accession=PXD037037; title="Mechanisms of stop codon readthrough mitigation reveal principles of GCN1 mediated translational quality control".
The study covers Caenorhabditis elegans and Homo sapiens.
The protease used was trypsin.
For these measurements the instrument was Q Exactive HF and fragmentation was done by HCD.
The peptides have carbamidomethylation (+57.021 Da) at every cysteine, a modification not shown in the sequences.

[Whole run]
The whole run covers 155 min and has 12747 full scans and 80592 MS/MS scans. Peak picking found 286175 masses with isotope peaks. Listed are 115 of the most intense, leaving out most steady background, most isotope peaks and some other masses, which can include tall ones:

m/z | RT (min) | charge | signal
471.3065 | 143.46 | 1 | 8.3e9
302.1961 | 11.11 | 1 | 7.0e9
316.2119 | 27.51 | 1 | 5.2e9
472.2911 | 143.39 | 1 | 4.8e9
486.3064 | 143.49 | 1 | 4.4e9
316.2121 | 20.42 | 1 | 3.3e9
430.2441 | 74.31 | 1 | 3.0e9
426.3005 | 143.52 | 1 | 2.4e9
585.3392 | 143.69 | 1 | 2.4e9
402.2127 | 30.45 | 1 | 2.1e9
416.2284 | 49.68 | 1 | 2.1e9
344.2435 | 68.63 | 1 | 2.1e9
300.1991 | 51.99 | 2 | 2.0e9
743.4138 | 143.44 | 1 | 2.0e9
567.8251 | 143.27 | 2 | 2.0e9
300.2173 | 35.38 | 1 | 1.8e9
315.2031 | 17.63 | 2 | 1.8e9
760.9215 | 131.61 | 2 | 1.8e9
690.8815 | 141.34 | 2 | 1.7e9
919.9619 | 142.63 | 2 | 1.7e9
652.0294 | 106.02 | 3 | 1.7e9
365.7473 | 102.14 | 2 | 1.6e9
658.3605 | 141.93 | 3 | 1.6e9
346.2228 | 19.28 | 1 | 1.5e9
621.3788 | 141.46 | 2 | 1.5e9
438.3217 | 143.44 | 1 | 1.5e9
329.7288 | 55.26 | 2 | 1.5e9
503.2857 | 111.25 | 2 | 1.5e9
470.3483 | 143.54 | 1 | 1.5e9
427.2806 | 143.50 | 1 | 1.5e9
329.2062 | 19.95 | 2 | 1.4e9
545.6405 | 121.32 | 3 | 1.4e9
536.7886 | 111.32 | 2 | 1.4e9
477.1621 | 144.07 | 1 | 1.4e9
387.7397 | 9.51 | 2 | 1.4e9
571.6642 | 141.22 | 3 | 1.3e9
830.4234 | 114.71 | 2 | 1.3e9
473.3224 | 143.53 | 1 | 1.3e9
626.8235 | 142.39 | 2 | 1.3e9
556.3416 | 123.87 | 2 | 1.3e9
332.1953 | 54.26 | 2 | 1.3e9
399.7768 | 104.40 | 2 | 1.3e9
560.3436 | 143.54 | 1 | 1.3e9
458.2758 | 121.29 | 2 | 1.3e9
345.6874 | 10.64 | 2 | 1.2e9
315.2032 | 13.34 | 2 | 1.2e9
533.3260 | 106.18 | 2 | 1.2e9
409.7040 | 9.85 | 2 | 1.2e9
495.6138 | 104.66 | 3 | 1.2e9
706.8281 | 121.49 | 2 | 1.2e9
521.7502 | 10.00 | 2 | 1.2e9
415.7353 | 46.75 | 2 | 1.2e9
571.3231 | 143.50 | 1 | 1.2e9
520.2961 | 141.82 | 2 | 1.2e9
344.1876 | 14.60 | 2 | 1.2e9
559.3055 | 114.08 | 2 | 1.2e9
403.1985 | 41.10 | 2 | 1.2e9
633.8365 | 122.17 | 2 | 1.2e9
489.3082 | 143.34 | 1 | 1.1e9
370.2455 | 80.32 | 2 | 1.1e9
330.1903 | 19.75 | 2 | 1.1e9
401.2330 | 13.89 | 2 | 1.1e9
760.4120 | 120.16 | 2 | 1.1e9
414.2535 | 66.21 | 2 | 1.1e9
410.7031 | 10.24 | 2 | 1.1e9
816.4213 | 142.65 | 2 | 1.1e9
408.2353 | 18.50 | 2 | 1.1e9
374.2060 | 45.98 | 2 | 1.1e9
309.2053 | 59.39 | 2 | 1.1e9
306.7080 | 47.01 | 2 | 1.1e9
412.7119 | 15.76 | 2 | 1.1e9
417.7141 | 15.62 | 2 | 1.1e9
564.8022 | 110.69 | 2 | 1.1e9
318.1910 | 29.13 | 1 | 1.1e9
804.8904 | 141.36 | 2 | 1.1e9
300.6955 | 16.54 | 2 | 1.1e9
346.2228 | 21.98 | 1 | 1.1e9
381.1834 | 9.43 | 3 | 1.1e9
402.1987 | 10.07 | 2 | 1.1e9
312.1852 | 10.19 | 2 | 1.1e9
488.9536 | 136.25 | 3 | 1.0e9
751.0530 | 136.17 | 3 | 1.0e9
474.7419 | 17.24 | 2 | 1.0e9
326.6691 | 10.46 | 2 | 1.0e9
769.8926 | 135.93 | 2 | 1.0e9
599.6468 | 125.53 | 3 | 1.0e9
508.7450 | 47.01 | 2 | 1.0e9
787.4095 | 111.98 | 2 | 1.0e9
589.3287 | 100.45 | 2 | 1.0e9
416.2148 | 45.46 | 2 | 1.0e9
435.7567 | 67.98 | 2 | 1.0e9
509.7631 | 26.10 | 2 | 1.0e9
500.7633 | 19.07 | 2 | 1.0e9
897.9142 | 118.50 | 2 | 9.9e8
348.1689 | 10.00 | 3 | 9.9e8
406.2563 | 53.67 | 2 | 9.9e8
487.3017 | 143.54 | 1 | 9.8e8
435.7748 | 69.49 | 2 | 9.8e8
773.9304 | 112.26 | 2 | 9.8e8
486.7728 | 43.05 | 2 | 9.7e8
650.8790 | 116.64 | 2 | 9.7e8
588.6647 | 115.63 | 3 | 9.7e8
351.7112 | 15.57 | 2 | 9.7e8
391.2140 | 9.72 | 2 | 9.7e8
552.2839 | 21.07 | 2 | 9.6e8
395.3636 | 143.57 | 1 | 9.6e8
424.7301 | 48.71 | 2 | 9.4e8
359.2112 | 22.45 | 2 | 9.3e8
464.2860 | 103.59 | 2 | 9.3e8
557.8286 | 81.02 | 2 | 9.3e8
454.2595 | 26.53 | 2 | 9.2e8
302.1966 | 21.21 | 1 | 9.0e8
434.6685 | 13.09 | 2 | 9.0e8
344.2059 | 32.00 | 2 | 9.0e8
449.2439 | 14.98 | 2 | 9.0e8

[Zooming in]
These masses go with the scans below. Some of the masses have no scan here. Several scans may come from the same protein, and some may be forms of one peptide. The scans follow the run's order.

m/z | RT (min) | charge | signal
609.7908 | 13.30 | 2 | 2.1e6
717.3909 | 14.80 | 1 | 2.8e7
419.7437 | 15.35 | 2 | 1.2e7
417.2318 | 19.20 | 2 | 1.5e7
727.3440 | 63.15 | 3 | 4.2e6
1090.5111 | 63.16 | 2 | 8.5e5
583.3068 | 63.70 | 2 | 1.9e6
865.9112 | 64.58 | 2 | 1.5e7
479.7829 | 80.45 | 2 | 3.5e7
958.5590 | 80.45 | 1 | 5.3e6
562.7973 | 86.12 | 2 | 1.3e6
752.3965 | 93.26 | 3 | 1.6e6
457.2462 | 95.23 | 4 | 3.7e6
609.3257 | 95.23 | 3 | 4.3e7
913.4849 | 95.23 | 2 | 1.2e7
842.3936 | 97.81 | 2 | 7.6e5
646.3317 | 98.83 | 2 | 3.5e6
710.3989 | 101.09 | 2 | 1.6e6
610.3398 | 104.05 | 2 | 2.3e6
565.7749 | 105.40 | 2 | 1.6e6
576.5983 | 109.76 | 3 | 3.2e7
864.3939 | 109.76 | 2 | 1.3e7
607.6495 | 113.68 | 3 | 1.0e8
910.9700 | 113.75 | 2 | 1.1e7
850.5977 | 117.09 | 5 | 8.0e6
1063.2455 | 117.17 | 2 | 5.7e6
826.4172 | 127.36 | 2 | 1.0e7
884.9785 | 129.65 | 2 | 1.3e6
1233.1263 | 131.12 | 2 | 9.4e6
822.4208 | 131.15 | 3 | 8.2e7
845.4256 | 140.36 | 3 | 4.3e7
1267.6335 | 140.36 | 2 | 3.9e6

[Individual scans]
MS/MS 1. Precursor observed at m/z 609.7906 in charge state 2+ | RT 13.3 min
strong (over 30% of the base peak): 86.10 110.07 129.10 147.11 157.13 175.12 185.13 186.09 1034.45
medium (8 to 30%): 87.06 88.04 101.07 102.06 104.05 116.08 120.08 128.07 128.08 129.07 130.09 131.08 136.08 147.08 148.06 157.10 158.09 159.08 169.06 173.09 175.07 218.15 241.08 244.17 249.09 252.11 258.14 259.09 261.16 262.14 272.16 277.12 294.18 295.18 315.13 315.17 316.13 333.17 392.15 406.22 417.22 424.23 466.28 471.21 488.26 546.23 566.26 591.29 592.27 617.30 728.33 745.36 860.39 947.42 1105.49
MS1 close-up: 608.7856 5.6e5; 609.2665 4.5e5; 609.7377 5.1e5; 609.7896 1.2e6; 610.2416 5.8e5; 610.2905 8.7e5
Fragment annotation: immonium L/I (86.10), immonium N (87.06), immonium D (88.04), immonium Q (101.07), immonium E (102.06), a2 (157.13), y1-NH3 (158.09), y1 (175.12), b2 (185.13), a3 (244.17), b3 (272.16), int(EAN) (315.13), y3 (417.22), y4 (488.26), y5 (617.30), y6-NH3 (728.33), y6 (745.36), y7 (860.39), y8 (947.42), y9 (1034.45), y10 (1105.49)
Sequence: IASSDQEANQR - high
Source protein: TPR_MLP1_2 domain-containing protein (npp-21, Q5WRT9)

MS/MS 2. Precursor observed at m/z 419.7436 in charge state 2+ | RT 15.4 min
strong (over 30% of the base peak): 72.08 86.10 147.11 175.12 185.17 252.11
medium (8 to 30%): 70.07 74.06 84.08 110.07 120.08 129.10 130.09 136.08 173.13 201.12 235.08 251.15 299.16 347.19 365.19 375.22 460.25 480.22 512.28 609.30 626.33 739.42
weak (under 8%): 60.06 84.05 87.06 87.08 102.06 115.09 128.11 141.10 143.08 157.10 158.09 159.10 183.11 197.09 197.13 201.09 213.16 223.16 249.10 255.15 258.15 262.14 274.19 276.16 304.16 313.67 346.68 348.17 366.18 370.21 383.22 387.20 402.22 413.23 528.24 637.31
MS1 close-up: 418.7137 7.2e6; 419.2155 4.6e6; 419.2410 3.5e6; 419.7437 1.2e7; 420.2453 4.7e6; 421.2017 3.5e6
Fragment annotation: immonium V (72.08), immonium K-NH3 (84.08), immonium L/I (86.10), immonium N (87.06), immonium H (110.07), y1-H2O (129.10), y1-NH3 (130.09), y1 (147.11), a2 (185.17), b2 (213.16), int(HL-CO) (223.16), int(HL) (251.15), int(NH) (252.11), y2 (262.14), y5^2 (313.67), int(INH) (365.19), y6^2 (370.21), y3 (375.22), int(NHLD) (480.22), y4 (512.28), y5-NH3 (609.30), y5 (626.33), y6 (739.42)
Sequence: VINHLDK - high
Source protein: Prostaglandin E synthase 2 (pges-2, Q21925)

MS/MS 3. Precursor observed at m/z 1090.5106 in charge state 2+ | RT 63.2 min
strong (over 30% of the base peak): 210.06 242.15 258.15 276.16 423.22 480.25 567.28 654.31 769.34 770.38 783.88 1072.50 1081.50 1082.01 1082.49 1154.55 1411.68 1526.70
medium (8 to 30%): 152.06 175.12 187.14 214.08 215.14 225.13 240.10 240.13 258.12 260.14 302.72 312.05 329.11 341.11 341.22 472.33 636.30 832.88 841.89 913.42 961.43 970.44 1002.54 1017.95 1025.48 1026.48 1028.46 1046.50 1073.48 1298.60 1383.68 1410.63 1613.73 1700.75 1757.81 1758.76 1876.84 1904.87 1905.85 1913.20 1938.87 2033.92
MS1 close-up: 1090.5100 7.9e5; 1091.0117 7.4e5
Fragment annotation: b2-NH3 (225.13), b2 (242.15), y2-H2O (258.15), y2 (276.16), y3 (423.22), y4 (480.25), y5 (567.28), y6-H2O (636.30), y6 (654.31), y7 (769.34), b6 (770.38), y15^2 (783.88), y16-NH3^2 (832.88), b16-H2O^2 (841.89), y18-NH3^2 (961.43), b9 (1025.48), y10 (1026.48), parent-H2O^2 (1081.50), parent-NH3^2 (1082.01), b10 (1154.55), b12 (1298.60), y14 (1410.63), b13 (1411.68), b14 (1526.70), b15 (1613.73), b16 (1700.75), b17 (1757.81), b18 (1904.87), y18 (1938.87), b19 (2033.92)
Sequence: LQQEDRPSAEGSIDSSGFEK - high
Source protein: Reticulon-like protein (ret-1, G5EDI2)

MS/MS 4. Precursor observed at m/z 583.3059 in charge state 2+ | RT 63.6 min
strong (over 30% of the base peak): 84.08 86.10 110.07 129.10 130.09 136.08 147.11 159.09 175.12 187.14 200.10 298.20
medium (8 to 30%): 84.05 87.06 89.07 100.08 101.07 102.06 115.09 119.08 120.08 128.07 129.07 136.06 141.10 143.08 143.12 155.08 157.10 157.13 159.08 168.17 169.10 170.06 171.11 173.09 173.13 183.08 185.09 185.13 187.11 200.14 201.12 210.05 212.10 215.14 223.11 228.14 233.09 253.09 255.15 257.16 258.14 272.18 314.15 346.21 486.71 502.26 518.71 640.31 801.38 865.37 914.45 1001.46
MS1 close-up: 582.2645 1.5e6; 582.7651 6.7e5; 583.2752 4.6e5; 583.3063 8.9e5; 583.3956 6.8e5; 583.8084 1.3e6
Fragment annotation: immonium Q-NH3 (84.05), immonium K-NH3 (84.08), immonium L/I (86.10), immonium N (87.06), immonium Q (101.07), y1-H2O (129.10), y1-NH3 (130.09), immonium Y (136.08), y1 (147.11), b2-NH3 (183.08), b2 (200.10), y2-H2O (257.16), y2-NH3 (258.14), b3 (314.15), y3 (346.21), y5 (640.31)
Sequence: AQNLVYMAQK - high
Source protein: Peptidase_M13_N domain-containing protein (nep-17, O45569)

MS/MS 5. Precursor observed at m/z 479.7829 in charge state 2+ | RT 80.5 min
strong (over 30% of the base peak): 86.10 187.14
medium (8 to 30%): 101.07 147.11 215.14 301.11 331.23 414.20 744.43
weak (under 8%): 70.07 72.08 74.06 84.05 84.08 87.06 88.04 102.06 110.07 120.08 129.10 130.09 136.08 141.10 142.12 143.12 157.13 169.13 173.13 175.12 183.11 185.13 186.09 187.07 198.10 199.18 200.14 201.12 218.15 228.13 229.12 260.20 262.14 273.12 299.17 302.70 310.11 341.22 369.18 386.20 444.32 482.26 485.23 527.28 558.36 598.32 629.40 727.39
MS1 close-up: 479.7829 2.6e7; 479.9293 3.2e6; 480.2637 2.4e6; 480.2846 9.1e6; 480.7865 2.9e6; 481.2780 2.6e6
Fragment annotation: a1 (74.06), immonium K-NH3 (84.08), immonium L/I (86.10), immonium N (87.06), immonium D (88.04), y1-H2O (129.10), y1-NH3 (130.09), y1 (147.11), int(LA-CO) (157.13), int(LA) (185.13), int(AN) (186.09), int(DA) (187.07), a2 (187.14), y2-H2O (200.14), y2-NH3 (201.12), b2 (215.14), y2 (218.15), int(NI) (228.13), int(LD) (229.12), int(ANI) (299.17), int(DAN) (301.11), y3 (331.23), int(NIL) (341.22), int(LDAN) (414.20), y4 (444.32), y5 (558.36), y6 (629.40), y7-NH3 (727.39), y7 (744.43)
Sequence: TLDANILAK - high
Source protein: Peptidase_M13_N domain-containing protein (nep-17, O45569)

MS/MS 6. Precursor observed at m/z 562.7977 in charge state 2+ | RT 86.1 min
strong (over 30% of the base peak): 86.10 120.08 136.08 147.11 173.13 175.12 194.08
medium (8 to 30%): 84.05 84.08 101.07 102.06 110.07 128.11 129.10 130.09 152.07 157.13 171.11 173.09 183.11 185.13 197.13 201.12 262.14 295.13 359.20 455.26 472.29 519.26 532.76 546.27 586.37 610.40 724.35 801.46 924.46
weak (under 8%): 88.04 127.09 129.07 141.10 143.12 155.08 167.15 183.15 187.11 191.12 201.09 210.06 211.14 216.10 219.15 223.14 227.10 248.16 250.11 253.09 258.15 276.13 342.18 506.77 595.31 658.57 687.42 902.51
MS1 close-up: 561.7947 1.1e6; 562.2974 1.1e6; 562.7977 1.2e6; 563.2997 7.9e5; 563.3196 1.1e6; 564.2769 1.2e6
Fragment annotation: immonium E-H2O (84.05), immonium K-NH3 (84.08), immonium L/I (86.10), immonium E (102.06), immonium F (120.08), y1-H2O (129.10), y1-NH3 (130.09), y1 (147.11), a2 (173.13), b2-H2O (183.11), b2 (201.12), y2 (248.16), y5 (595.31), y6 (724.35), y8 (924.46)
Sequence: VTSLEEAFTK - high
Source protein: PID domain-containing protein (dab-1, A0A486WXX8)

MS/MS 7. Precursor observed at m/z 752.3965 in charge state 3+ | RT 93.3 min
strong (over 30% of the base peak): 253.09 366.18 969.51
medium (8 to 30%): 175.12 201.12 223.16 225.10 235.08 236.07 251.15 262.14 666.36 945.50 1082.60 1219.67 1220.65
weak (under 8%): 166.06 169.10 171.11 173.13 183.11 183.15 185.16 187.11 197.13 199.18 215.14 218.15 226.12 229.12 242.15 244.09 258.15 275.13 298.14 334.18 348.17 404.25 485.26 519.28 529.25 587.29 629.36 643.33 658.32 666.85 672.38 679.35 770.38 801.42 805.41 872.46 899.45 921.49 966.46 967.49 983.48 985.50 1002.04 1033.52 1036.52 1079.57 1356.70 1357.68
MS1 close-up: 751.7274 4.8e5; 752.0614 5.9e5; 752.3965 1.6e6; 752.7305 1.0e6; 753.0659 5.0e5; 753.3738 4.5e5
Fragment annotation: nothing assigned
Sequence: no peptide assigned

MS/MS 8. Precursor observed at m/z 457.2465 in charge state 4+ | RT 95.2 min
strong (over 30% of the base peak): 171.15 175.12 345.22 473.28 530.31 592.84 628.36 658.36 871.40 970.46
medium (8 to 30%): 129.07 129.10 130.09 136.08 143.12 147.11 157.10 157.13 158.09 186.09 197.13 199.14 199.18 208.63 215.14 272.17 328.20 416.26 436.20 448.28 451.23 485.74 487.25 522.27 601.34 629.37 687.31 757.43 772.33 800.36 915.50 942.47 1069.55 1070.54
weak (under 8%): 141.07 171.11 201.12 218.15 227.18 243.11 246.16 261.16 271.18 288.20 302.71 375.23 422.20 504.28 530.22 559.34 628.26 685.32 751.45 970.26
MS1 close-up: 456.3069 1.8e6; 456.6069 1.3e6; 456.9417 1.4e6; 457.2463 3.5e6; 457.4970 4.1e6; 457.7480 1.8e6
Fragment annotation: int(GA) (129.07), int(VG-CO) (129.10), immonium Y (136.08), int(AV-CO) (143.12), int(VG) (157.10), y1-NH3 (158.09), int(AV) (171.11), a2 (171.15), y1 (175.12), int(GAG) (186.09), b2 (199.14), y4^2 (208.63), int(GAGG) (243.11), y2-NH3 (271.18), y2 (288.20), y3-NH3 (328.20), y3 (345.22), y4 (416.26), b8^2 (436.20), b4 (451.23), y5 (473.28), b9^2 (485.74), b5 (522.27), y6 (530.31), y7 (601.34), y8 (658.36), y9 (757.43), b7 (800.36), b8 (871.40), a9 (942.47), b9 (970.46)
Sequence: VVDHAYDAVVVGAGGAGLR - high
Source protein: Succinate dehydrogenase [ubiquinone] flavoprotein subunit, mitochondrial (sdha-1, Q09508)

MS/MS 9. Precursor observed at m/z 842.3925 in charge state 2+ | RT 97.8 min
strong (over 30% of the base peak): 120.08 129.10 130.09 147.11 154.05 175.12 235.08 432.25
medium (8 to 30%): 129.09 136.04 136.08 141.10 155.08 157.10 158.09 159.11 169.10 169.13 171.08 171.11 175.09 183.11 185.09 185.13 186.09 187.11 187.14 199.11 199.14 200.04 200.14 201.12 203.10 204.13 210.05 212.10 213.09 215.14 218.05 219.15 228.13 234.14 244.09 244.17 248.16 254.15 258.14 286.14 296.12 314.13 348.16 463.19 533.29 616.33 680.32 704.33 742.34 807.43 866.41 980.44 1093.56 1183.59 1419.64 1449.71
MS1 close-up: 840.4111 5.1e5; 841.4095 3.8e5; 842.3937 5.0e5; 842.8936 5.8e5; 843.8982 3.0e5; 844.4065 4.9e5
Fragment annotation: y1-H2O (129.10), y1-NH3 (130.09), y1 (147.11), b2-CH4SO (171.08), b2 (235.08), y2 (248.16), int(TPS) (286.14), b3 (348.16), y4 (432.25), b4 (463.19), y5 (533.29), y6-CH4SO (616.33), y6 (680.32), b6 (704.33), y7 (866.41), y8 (980.44), y12 (1449.71)
Sequence: SM(ox)IDQLNWM(ox)TPSTK - high
Source protein: Peptidase_M13_N domain-containing protein (nep-17, O45569)

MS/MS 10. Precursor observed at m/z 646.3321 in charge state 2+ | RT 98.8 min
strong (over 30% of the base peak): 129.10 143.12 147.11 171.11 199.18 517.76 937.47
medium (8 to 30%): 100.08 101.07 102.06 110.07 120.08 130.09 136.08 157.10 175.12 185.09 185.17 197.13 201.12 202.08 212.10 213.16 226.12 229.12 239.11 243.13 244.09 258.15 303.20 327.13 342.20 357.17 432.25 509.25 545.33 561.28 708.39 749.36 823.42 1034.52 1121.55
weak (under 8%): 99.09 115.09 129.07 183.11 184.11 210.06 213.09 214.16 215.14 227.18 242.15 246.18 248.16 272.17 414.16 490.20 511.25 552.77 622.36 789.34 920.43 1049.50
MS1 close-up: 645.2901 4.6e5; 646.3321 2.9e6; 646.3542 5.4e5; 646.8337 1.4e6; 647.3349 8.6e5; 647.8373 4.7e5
Fragment annotation: immonium E (102.06), y1-H2O (129.10), y1-NH3 (130.09), immonium Y (136.08), a2 (143.12), y1 (147.11), int(GV) (157.10), b2 (171.11), int(IS-H2O) (183.11), int(PN-CO) (184.11), int(SP) (185.09), int(IS) (201.12), int(PN) (212.10), int(LE-CO) (215.14), int(LE) (243.13), y2 (246.18), b3 (258.15), y3 (303.20), int(PND) (327.13), int(SPND) (414.16), y4 (432.25), int(PNDY) (490.20), y9-NH3^2 (509.25), y9^2 (517.76), y5 (545.33), y10-NH3^2 (552.77), y10^2 (561.28), y6 (708.39), y7 (823.42), y8-NH3 (920.43), y8 (937.47), y9 (1034.52), y10 (1121.55)
Sequence: GISPNDYLEGVK - high
Source protein: Piwi-like protein 1 (prg-1, P90786)

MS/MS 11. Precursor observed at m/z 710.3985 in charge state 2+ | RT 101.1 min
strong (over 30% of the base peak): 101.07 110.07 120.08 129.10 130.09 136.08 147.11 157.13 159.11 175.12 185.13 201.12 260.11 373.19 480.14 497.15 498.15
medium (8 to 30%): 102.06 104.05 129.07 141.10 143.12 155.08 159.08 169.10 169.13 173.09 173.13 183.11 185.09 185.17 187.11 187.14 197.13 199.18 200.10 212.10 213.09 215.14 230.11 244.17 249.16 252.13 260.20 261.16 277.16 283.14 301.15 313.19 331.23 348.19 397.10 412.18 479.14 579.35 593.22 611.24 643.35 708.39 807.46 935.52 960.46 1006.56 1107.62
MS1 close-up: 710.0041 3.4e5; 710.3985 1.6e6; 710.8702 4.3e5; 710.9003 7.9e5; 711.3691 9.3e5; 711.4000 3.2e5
Fragment annotation: immonium Q (101.07), immonium E (102.06), immonium F (120.08), y1-H2O (129.10), y1-NH3 (130.09), y1 (147.11), a2 (157.13), b2 (185.13), y2 (260.20), int(AQT-H2O) (283.14), int(AQT) (301.15), b3 (313.19), y3 (331.23), y5 (579.35), y6 (708.39), y7 (807.46), y8 (935.52), y9 (1006.56)
Sequence: LAQTAQVETFALK - high
Source protein: TPR_MLP1_2 domain-containing protein (npp-21, Q5WRT9)

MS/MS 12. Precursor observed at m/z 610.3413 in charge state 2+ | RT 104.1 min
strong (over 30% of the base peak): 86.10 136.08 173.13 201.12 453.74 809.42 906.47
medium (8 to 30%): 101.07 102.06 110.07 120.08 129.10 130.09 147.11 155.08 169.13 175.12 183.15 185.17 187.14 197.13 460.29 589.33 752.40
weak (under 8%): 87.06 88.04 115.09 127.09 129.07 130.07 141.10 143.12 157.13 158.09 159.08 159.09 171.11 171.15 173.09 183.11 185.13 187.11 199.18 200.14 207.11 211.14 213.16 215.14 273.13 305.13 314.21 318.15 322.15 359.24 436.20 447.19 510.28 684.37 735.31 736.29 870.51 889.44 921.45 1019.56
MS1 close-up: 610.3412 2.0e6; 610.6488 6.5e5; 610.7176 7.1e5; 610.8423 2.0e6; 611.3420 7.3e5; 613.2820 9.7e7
Fragment annotation: immonium L/I (86.10), immonium E (102.06), int(PG-CO) (127.09), immonium Y (136.08), int(PG) (155.08), int(AI-CO) (157.13), y1-NH3 (158.09), int(TA) (173.09), a2 (173.13), y1 (175.12), b2-H2O (183.11), int(LP-CO) (183.15), int(AI) (185.13), b2 (201.12), int(LP) (211.14), b3 (314.21), int(PGY) (318.15), y3 (359.24), int(PGYE) (447.19), y8^2 (453.74), y4 (460.29), y9^2 (510.28), y5 (589.33), y6 (752.40), y7 (809.42), y8-NH3 (889.44), y8 (906.47), y9 (1019.56)
Sequence: SILPGYETAIR - high
Source protein: Piwi-like protein 1 (prg-1, P90786)

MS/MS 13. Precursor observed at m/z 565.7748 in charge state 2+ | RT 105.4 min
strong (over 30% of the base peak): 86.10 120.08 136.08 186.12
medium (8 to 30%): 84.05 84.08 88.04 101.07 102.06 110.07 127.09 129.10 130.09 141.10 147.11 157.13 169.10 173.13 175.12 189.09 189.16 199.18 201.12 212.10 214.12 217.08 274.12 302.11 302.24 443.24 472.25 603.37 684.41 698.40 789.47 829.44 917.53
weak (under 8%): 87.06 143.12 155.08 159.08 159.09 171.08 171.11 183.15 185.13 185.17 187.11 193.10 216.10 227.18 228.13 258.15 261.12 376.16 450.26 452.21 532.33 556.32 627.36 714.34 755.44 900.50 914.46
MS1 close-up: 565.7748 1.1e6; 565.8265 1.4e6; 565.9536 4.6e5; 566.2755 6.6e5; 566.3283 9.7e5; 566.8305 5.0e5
Fragment annotation: immonium L/I (86.10), immonium N (87.06), a1 (88.04), immonium W (159.09), y1 (175.12), a2 (274.12), b2 (302.11), y4 (443.24), y5 (556.32), y6 (627.36), y7 (698.40), y8 (829.44)
Sequence: DWMAAIGPNR - fairly high
Source protein: Prostaglandin E synthase 2 (pges-2, Q21925)

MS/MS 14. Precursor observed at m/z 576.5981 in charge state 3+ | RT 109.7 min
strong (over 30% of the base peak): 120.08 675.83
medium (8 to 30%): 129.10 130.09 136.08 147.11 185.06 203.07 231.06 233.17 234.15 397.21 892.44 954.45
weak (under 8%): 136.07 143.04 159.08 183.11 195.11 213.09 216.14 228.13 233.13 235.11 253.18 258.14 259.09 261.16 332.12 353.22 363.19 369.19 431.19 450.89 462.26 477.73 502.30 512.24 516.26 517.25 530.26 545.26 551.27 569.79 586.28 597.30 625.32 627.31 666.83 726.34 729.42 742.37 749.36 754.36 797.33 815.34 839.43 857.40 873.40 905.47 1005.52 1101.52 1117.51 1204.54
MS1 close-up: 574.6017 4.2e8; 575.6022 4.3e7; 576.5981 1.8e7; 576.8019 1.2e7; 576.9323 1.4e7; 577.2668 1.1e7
Fragment annotation: immonium F (120.08), y1-H2O (129.10), y1-NH3 (130.09), immonium Y (136.08), y1 (147.11), a2 (203.07), int(PD) (213.09), y2-H2O (216.14), b2 (231.06), y2 (234.15), int(PDR) (369.19), y3 (397.21), y11^3 (450.89), y4 (512.24), int(FPDR) (516.26), y9^2 (569.79), int(PDRLD) (597.30), y5 (625.32), y10^2 (627.31), y11-H2O^2 (666.83), y11^2 (675.83), int(PDRLDE) (726.34), y12^2 (749.36), y6 (754.36)
Sequence: DDFPDRLDELDYSK - high
Source protein: Succinate dehydrogenase [ubiquinone] flavoprotein subunit, mitochondrial (sdha-1, Q09508)

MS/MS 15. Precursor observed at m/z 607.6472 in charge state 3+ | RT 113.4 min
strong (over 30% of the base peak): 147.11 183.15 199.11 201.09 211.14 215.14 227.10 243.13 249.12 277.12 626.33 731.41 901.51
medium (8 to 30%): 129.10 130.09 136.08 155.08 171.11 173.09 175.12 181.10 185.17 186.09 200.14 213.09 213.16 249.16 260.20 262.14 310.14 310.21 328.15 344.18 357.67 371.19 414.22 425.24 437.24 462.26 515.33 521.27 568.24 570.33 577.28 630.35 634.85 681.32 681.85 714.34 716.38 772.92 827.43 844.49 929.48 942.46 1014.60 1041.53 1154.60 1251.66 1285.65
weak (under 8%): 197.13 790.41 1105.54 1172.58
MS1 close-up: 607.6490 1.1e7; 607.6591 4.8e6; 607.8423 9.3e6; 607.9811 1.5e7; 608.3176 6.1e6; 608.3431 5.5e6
Fragment annotation: y1-H2O (129.10), y1-NH3 (130.09), y1 (147.11), a2 (215.14), b2 (243.13), y2 (262.14), int(ETP-H2O) (310.14), int(PLV) (310.21), int(ETP) (328.15), b3 (344.18), y6^2 (357.67), y7^2 (414.22), int(PLVD) (425.24), int(PEPL) (437.24), y4 (462.26), y9^2 (521.27), y5 (577.28), y11^2 (626.33), y12-H2O^2 (681.85), y6 (714.34), y7 (827.43), y8 (942.46), y9 (1041.53), y10 (1154.60), y11 (1251.66)
Sequence: IETPEPLVDIHDTVDK - high
Source protein: Reticulon-like protein (ret-1, G5EDI2)

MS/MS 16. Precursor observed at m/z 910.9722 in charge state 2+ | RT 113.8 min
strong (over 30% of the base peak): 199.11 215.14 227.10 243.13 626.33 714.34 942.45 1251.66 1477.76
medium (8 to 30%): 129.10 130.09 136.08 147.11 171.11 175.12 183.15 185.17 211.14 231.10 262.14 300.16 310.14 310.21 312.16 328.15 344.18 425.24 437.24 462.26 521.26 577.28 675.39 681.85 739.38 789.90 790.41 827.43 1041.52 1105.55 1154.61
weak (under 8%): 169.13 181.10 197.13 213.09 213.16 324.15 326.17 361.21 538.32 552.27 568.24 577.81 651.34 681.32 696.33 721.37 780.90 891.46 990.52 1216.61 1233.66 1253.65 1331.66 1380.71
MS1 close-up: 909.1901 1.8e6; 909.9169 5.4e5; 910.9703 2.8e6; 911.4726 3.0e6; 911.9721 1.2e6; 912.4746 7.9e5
The same neutral mass as scan 15, at another charge and at about the same time. The peaks in common include scan 15's y6, y7, y8, y9, y9^2, y10, y11 and y11^2.
Fragment annotation: y1-H2O (129.10), y1-NH3 (130.09), y1 (147.11), int(TP-CO) (171.11), int(TP-H2O) (181.10), int(PL-CO) (183.15), int(LV-CO) (185.17), int(TP) (199.11), int(PL) (211.14), int(ET-H2O) (213.09), int(LV) (213.16), a2 (215.14), int(PE) (227.10), int(ET) (231.10), b2 (243.13), y2 (262.14), int(ETP-H2O) (310.14), int(PLV) (310.21), int(PEP) (324.15), b3-H2O (326.17), int(ETP) (328.15), b3 (344.18), y3 (361.21), int(PLVD) (425.24), int(PEPL) (437.24), y4 (462.26), y9^2 (521.26), b5-H2O (552.27), y5 (577.28), y10^2 (577.81), y11^2 (626.33), int(PEPLVD) (651.34), int(PLVDIH) (675.39), y12-H2O^2 (681.85), y6-H2O (696.33), y6 (714.34), y13^2 (739.38), y14-H2O^2 (780.90), y14^2 (789.90), y14^2 M+1 (790.41), y7 (827.43), y8 (942.45), y9 (1041.52), y10 (1154.61), y11 (1251.66), y12 (1380.71), y13 (1477.76)
Sequence: IETPEPLVDIHDTVDK - high
Source protein: Reticulon-like protein (ret-1, G5EDI2)

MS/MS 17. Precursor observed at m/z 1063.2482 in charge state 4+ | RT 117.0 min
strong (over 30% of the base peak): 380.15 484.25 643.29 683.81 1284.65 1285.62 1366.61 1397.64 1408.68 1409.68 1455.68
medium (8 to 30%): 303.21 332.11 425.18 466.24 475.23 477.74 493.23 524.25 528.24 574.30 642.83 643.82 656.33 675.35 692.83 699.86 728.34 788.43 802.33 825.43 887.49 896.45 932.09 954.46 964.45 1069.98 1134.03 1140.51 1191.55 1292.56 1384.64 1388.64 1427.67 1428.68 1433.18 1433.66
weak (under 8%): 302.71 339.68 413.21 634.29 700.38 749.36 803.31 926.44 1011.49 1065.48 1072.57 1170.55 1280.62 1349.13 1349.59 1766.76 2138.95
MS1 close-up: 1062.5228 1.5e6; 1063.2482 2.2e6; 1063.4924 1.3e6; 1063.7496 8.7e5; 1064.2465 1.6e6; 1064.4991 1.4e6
Fragment annotation: y2 (303.21), int(TDD) (332.11), b6^2 (339.68), b7^2 (413.21), b4-H2O (466.24), b8^2 (477.74), b4 (484.25), b11-H2O^2 (634.29), b11^2 (643.29), int(PLSDDK) (656.33), y11^2 (683.81), b12^2 (692.83), b13^2 (728.34), b7 (825.43), y7 (896.45), y24^3 (932.09), b8 (954.46), y8 (1011.49), y28^3 (1065.48), y18^2 (1069.98), y19^2 (1134.03), y9 (1140.51), b10 (1170.55), y20^2 (1191.55), y22^2 (1292.56), y23^2 (1349.13), y11-NH3 (1349.59), y11 (1366.61), b12 (1384.64), y24-H2O^2 (1388.64), y24^2 (1397.64), y25^2 (1433.18), b26-NH3^2 (1433.66), b13 (1455.68), y15 (1766.76), y18 (2138.95)
Sequence: REPTPPFETDDVAPLSDDKPQFGNQTPEEDETTFDRK with an M+1 precursor - high
Source protein: Reticulon-like protein (ret-1, G5EDI2)

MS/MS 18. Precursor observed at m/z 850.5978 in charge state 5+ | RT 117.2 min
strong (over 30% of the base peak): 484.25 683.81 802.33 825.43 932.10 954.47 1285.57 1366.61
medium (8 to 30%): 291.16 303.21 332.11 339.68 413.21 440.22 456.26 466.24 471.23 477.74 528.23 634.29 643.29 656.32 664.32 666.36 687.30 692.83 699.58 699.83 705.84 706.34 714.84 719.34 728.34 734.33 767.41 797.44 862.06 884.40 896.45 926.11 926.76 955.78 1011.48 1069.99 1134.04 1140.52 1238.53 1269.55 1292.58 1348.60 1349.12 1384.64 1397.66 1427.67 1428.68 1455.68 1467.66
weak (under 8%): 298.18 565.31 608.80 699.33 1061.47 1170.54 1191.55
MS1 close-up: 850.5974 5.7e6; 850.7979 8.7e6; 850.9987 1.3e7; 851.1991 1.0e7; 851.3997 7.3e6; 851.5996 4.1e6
Fragment annotation: b5^2 (291.16), int(PLS) (298.18), y2 (303.21), int(TDD) (332.11), b6^2 (339.68), a4 (456.26), b4-H2O (466.24), b8^2 (477.74), b4 (484.25), int(PLSDD) (528.23), y4 (565.31), b11-H2O^2 (634.29), b11^2 (643.29), int(PLSDDK) (656.32), y5 (666.36), y11^2 (683.81), int(PPFETD) (687.30), b12^2 (692.83), b13-H2O^2 (719.34), b13^2 (728.34), y12^2 (734.33), y6 (767.41), b7 (825.43), y22^3 (862.06), y7 (896.45), y24^3 (932.10), b8 (954.47), y25^3 (955.78), y8 (1011.48), y18-NH3^2 (1061.47), y18^2 (1069.99), y19^2 (1134.04), y9 (1140.52), b10 (1170.54), y20^2 (1191.55), y10 (1269.55), b11 (1285.57), y22^2 (1292.58), y11-H2O (1348.60), y23^2 (1349.12), y11 (1366.61), b12 (1384.64), y24^2 (1397.66), b13 (1455.68), y12 (1467.66)
Sequence: REPTPPFETDDVAPLSDDKPQFGNQTPEEDETTFDRK - high
Source protein: Reticulon-like protein (ret-1, G5EDI2)

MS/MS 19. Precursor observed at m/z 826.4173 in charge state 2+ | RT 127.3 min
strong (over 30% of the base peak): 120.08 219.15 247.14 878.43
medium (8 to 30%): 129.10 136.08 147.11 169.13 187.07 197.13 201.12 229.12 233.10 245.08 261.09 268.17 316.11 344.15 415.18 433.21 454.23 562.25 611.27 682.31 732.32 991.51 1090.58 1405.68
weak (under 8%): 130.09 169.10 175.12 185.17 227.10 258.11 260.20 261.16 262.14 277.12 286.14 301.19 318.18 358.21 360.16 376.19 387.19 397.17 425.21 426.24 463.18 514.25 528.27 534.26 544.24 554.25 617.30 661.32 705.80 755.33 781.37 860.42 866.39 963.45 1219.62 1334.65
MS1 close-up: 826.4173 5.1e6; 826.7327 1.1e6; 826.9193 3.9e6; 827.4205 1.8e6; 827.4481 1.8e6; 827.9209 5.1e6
Fragment annotation: immonium F (120.08), y1-H2O (129.10), y1-NH3 (130.09), immonium Y (136.08), y1 (147.11), int(PV-CO) (169.13), int(AD) (187.07), int(PV) (197.13), int(EV-CO) (201.12), a2 (219.15), int(EV) (229.12), int(DE) (245.08), b2 (247.14), int(AGE) (258.11), y2 (262.14), int(PVA) (268.17), int(VAD) (286.14), int(ADE) (316.11), b3 (318.18), int(DEV) (344.15), int(VADE) (415.18), y3 (425.21), b4 (433.21), int(PVAGE) (454.23), a5 (534.26), b5-H2O (544.24), y4 (554.25), b5 (562.25), y5 (611.27), int(PVAGEY) (617.30), b6 (661.32), y6 (682.31), y7 (781.37), y8-H2O (860.42), y8 (878.43), y9 (991.51), y10 (1090.58), y11 (1219.62), y12 (1334.65), y13 (1405.68)
Sequence: FVADEVIPVAGEYDK - high
Source protein: Medium-chain specific acyl-CoA dehydrogenase, mitochondrial (acdh-7, Q22781)

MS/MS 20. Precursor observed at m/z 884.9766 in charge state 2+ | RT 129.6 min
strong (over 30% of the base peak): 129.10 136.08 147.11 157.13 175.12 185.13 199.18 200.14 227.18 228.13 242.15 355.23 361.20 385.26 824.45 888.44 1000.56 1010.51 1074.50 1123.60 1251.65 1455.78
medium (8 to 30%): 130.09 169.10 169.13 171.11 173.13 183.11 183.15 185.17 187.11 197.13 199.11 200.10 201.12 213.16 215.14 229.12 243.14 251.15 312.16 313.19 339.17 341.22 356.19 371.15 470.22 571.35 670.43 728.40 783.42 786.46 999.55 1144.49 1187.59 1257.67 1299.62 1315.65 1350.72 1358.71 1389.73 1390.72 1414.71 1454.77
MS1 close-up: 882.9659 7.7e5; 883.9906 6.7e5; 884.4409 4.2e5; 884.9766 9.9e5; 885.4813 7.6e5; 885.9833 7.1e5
Fragment annotation: y1 (175.12), a2 (199.18), b2 (227.18), int(LQV) (341.22), b3 (355.23), int(QVQ) (356.19), y3 (385.26), y7-CH4SO (824.45), y7 (888.44), y9-CH4SO (1010.51), y9 (1074.50), y10 (1187.59), y11-CH4SO (1251.65), y11 (1315.65), y12-CH4SO (1350.72), y12 (1414.71)
Sequence: ILQVQLGEPM(ox)CVPIR - high
Source protein: Piwi-like protein 1 (prg-1, P90786)

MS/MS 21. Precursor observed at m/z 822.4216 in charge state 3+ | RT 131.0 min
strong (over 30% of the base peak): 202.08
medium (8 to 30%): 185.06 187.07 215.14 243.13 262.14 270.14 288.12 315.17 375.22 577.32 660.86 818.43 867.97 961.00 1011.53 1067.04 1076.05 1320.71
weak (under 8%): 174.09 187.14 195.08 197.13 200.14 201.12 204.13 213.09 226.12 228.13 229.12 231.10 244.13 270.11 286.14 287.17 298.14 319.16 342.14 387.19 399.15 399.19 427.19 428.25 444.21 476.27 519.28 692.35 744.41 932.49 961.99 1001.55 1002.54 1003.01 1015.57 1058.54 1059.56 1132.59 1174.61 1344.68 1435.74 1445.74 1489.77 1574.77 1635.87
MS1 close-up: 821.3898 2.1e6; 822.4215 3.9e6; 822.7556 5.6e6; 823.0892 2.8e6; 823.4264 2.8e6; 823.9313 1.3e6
Fragment annotation: a2 (174.09), b2-NH3 (185.06), int(GE) (187.07), int(TL-CO) (187.14), int(PV) (197.13), int(NI-CO) (200.14), int(SL) (201.12), b2 (202.08), int(ET-H2O) (213.09), int(TL) (215.14), int(NI) (228.13), int(EV) (229.12), int(ET) (231.10), int(IE) (243.13), y2-H2O (244.13), y2 (262.14), int(ETG-H2O) (270.11), int(GEV) (286.14), a3 (287.17), int(ETG) (288.12), b3-NH3 (298.14), b3 (315.17), y3 (375.22), int(TGEV) (387.19), b4-NH3 (427.19), b4 (444.21), y4 (476.27), y5 (577.32), y11^2 (660.86), y6 (692.35), y14^2 (818.43), y15^2 (867.97), y16^2 (932.49), y17^2 (961.00), y9 (1001.55), y18-NH3^2 (1003.01), y18^2 (1011.53), y19-H2O^2 (1067.04), y19^2 (1076.05), y20^2 (1132.59), y11 (1320.71), y12 (1435.74), y14 (1635.87)
Sequence: SNIETGEVSLDYRPVIDTTLDK - high
Source protein: Succinate dehydrogenase [ubiquinone] flavoprotein subunit, mitochondrial (sdha-1, Q09508)

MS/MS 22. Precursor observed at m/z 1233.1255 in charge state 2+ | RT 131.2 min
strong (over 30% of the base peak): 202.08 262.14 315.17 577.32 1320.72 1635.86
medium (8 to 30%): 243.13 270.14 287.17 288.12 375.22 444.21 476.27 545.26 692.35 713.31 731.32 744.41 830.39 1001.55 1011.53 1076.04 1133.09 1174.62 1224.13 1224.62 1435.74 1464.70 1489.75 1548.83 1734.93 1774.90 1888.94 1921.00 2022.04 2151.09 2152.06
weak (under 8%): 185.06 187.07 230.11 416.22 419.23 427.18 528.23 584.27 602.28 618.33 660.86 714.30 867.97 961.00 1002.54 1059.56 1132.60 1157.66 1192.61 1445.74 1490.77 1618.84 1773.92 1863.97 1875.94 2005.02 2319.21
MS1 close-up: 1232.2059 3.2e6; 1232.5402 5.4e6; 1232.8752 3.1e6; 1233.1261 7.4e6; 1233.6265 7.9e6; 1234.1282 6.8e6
Same neutral mass as scan 21, at another charge and at about the same time. Shared peaks include scan 21's y11, y11^2, y12, y14, y15^2, y17^2, y18^2 and y19^2.
Fragment annotation: b2-NH3 (185.06), int(GE) (187.07), b2 (202.08), int(IE) (243.13), y2 (262.14), a3 (287.17), int(ETG) (288.12), b3 (315.17), y3 (375.22), b4-NH3 (427.18), b4 (444.21), y4 (476.27), b5-NH3 (528.23), b5 (545.26), y5 (577.32), b6-H2O (584.27), b6 (602.28), y11^2 (660.86), y6 (692.35), b7-H2O (713.31), b7-NH3 (714.30), b7 (731.32), b8 (830.39), y15^2 (867.97), y17^2 (961.00), y9 (1001.55), y18^2 (1011.53), y19^2 (1076.04), y10 (1157.66), parent-H2O^2 (1224.13), parent-NH3^2 (1224.62), y11 (1320.72), y12 (1435.74), b13 (1464.70), y13 (1548.83), y14-NH3 (1618.84), y14 (1635.86), y15 (1734.93), y16 (1863.97), b17 (1888.94), y17 (1921.00), y18-NH3 (2005.02), y18 (2022.04), y19 (2151.09)
Sequence: SNIETGEVSLDYRPVIDTTLDK - high
Source protein: Succinate dehydrogenase [ubiquinone] flavoprotein subunit, mitochondrial (sdha-1, Q09508)

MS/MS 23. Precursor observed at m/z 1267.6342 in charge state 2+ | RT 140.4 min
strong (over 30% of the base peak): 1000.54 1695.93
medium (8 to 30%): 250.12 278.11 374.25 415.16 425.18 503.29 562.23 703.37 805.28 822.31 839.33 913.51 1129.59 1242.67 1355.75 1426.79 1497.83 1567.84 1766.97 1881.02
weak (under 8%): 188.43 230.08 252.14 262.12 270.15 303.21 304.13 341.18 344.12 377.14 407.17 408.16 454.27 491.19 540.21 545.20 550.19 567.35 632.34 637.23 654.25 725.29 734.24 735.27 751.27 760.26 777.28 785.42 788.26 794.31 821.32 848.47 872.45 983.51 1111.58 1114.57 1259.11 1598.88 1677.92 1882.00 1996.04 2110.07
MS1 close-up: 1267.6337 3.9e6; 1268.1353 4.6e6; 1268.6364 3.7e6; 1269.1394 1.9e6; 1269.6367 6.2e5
Fragment annotation: int(ND) (230.08), a2 (250.12), int(APT-H2O) (252.14), int(FN) (262.12), int(APT) (270.15), b2 (278.11), y2 (303.21), int(APTA) (341.18), int(NDN) (344.12), y3 (374.25), int(FND) (377.14), b3-H2O (407.17), b3-NH3 (408.16), int(NDNA) (415.16), b3 (425.18), int(PTAAL) (454.27), int(FNDN) (491.19), y4 (503.29), int(PTAALL) (567.35), y5 (632.34), b5-NH3 (637.23), b5 (654.25), y6 (703.37), b6-NH3 (751.27), b7-H2O (821.32), b7-NH3 (822.31), b7 (839.33), y16^2 (848.47), y8 (913.51), y9-NH3 (983.51), y9 (1000.54), y10-H2O (1111.58), y10 (1129.59), y11 (1242.67), parent-NH3^2 (1259.11), y12 (1355.75), y13 (1426.79), y14 (1497.83), y15 (1598.88), y16-H2O (1677.92), y16 (1695.93), y17 (1766.97), y18 (1881.02), y19 (1996.04), y20 (2110.07)
Sequence: NYFNDNAPTAALLESPIAEEARK - high
Source protein: Reticulon-like protein (ret-1, G5EDI2)

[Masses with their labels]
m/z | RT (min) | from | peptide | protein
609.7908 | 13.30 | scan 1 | IASSDQEANQR | npp-21
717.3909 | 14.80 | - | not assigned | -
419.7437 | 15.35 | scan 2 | VINHLDK | pges-2
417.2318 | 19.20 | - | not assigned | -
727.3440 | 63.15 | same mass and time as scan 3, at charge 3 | LQQEDRPSAEGSIDSSGFEK | ret-1
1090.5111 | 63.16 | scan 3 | LQQEDRPSAEGSIDSSGFEK | ret-1
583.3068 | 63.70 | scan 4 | AQNLVYMAQK | nep-17
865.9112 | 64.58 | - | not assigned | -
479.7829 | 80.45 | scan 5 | TLDANILAK | nep-17
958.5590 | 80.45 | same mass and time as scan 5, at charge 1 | TLDANILAK | nep-17
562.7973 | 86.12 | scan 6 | VTSLEEAFTK | dab-1
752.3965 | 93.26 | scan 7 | not assigned | -
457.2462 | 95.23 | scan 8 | VVDHAYDAVVVGAGGAGLR | sdha-1
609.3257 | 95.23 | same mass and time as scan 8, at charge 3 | VVDHAYDAVVVGAGGAGLR | sdha-1
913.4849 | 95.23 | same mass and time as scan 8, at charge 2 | VVDHAYDAVVVGAGGAGLR | sdha-1
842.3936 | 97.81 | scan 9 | SM(ox)IDQLNWM(ox)TPSTK | nep-17
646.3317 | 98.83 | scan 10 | GISPNDYLEGVK | prg-1
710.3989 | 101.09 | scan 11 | LAQTAQVETFALK | npp-21
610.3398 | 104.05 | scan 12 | SILPGYETAIR | prg-1
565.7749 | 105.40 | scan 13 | DWMAAIGPNR | pges-2
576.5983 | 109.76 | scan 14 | DDFPDRLDELDYSK | sdha-1
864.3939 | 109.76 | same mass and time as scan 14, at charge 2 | DDFPDRLDELDYSK | sdha-1
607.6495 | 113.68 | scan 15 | IETPEPLVDIHDTVDK | ret-1
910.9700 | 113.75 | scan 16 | IETPEPLVDIHDTVDK | ret-1
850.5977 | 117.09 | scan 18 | REPTPPFETDDVAPLSDDKPQFGNQTPEEDETTFDRK | ret-1
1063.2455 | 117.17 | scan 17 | REPTPPFETDDVAPLSDDKPQFGNQTPEEDETTFDRK with an M+1 precursor | ret-1
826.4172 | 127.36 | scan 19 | FVADEVIPVAGEYDK | acdh-7
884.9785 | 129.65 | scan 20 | ILQVQLGEPM(ox)CVPIR | prg-1
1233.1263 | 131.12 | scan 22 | SNIETGEVSLDYRPVIDTTLDK | sdha-1
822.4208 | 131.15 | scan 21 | SNIETGEVSLDYRPVIDTTLDK | sdha-1
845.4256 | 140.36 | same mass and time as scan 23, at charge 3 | NYFNDNAPTAALLESPIAEEARK | ret-1
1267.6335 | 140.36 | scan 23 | NYFNDNAPTAALLESPIAEEARK | ret-1

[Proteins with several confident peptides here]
- Scans 1 and 11: 2 peptides of TPR_MLP1_2 domain-containing protein (npp-21, Q5WRT9). These scans cover residues 118-130 and 1264-1274 of its 1970 residues.
- Scans 2 and 13: 2 peptides of Prostaglandin E synthase 2 (pges-2, Q21925). These scans cover residues 55-61 and 275-284 of its 347 residues.
- Scans 3, 15, 16, 17, 18 and 23: 4 peptides of Reticulon-like protein (ret-1, G5EDI2). These scans cover residues 2728-2747, 2817-2839, 2924-2939 and 2950-2986 of its 3303 residues.
- Scans 4, 5 and 9: 3 peptides of Peptidase_M13_N domain-containing protein (nep-17, O45569). These scans cover residues 305-313, 528-541 and 909-918 of its 1589 residues.
- Scans 8, 14, 21 and 22: 3 peptides of Succinate dehydrogenase [ubiquinone] flavoprotein subunit, mitochondrial (sdha-1, Q09508). These scans cover residues 38-56, 577-590 and 612-633 of its 646 residues.
- Scans 10, 12 and 20: 3 peptides of Piwi-like protein 1 (prg-1, P90786). These scans cover residues 188-198 and 460-486 of its 824 residues.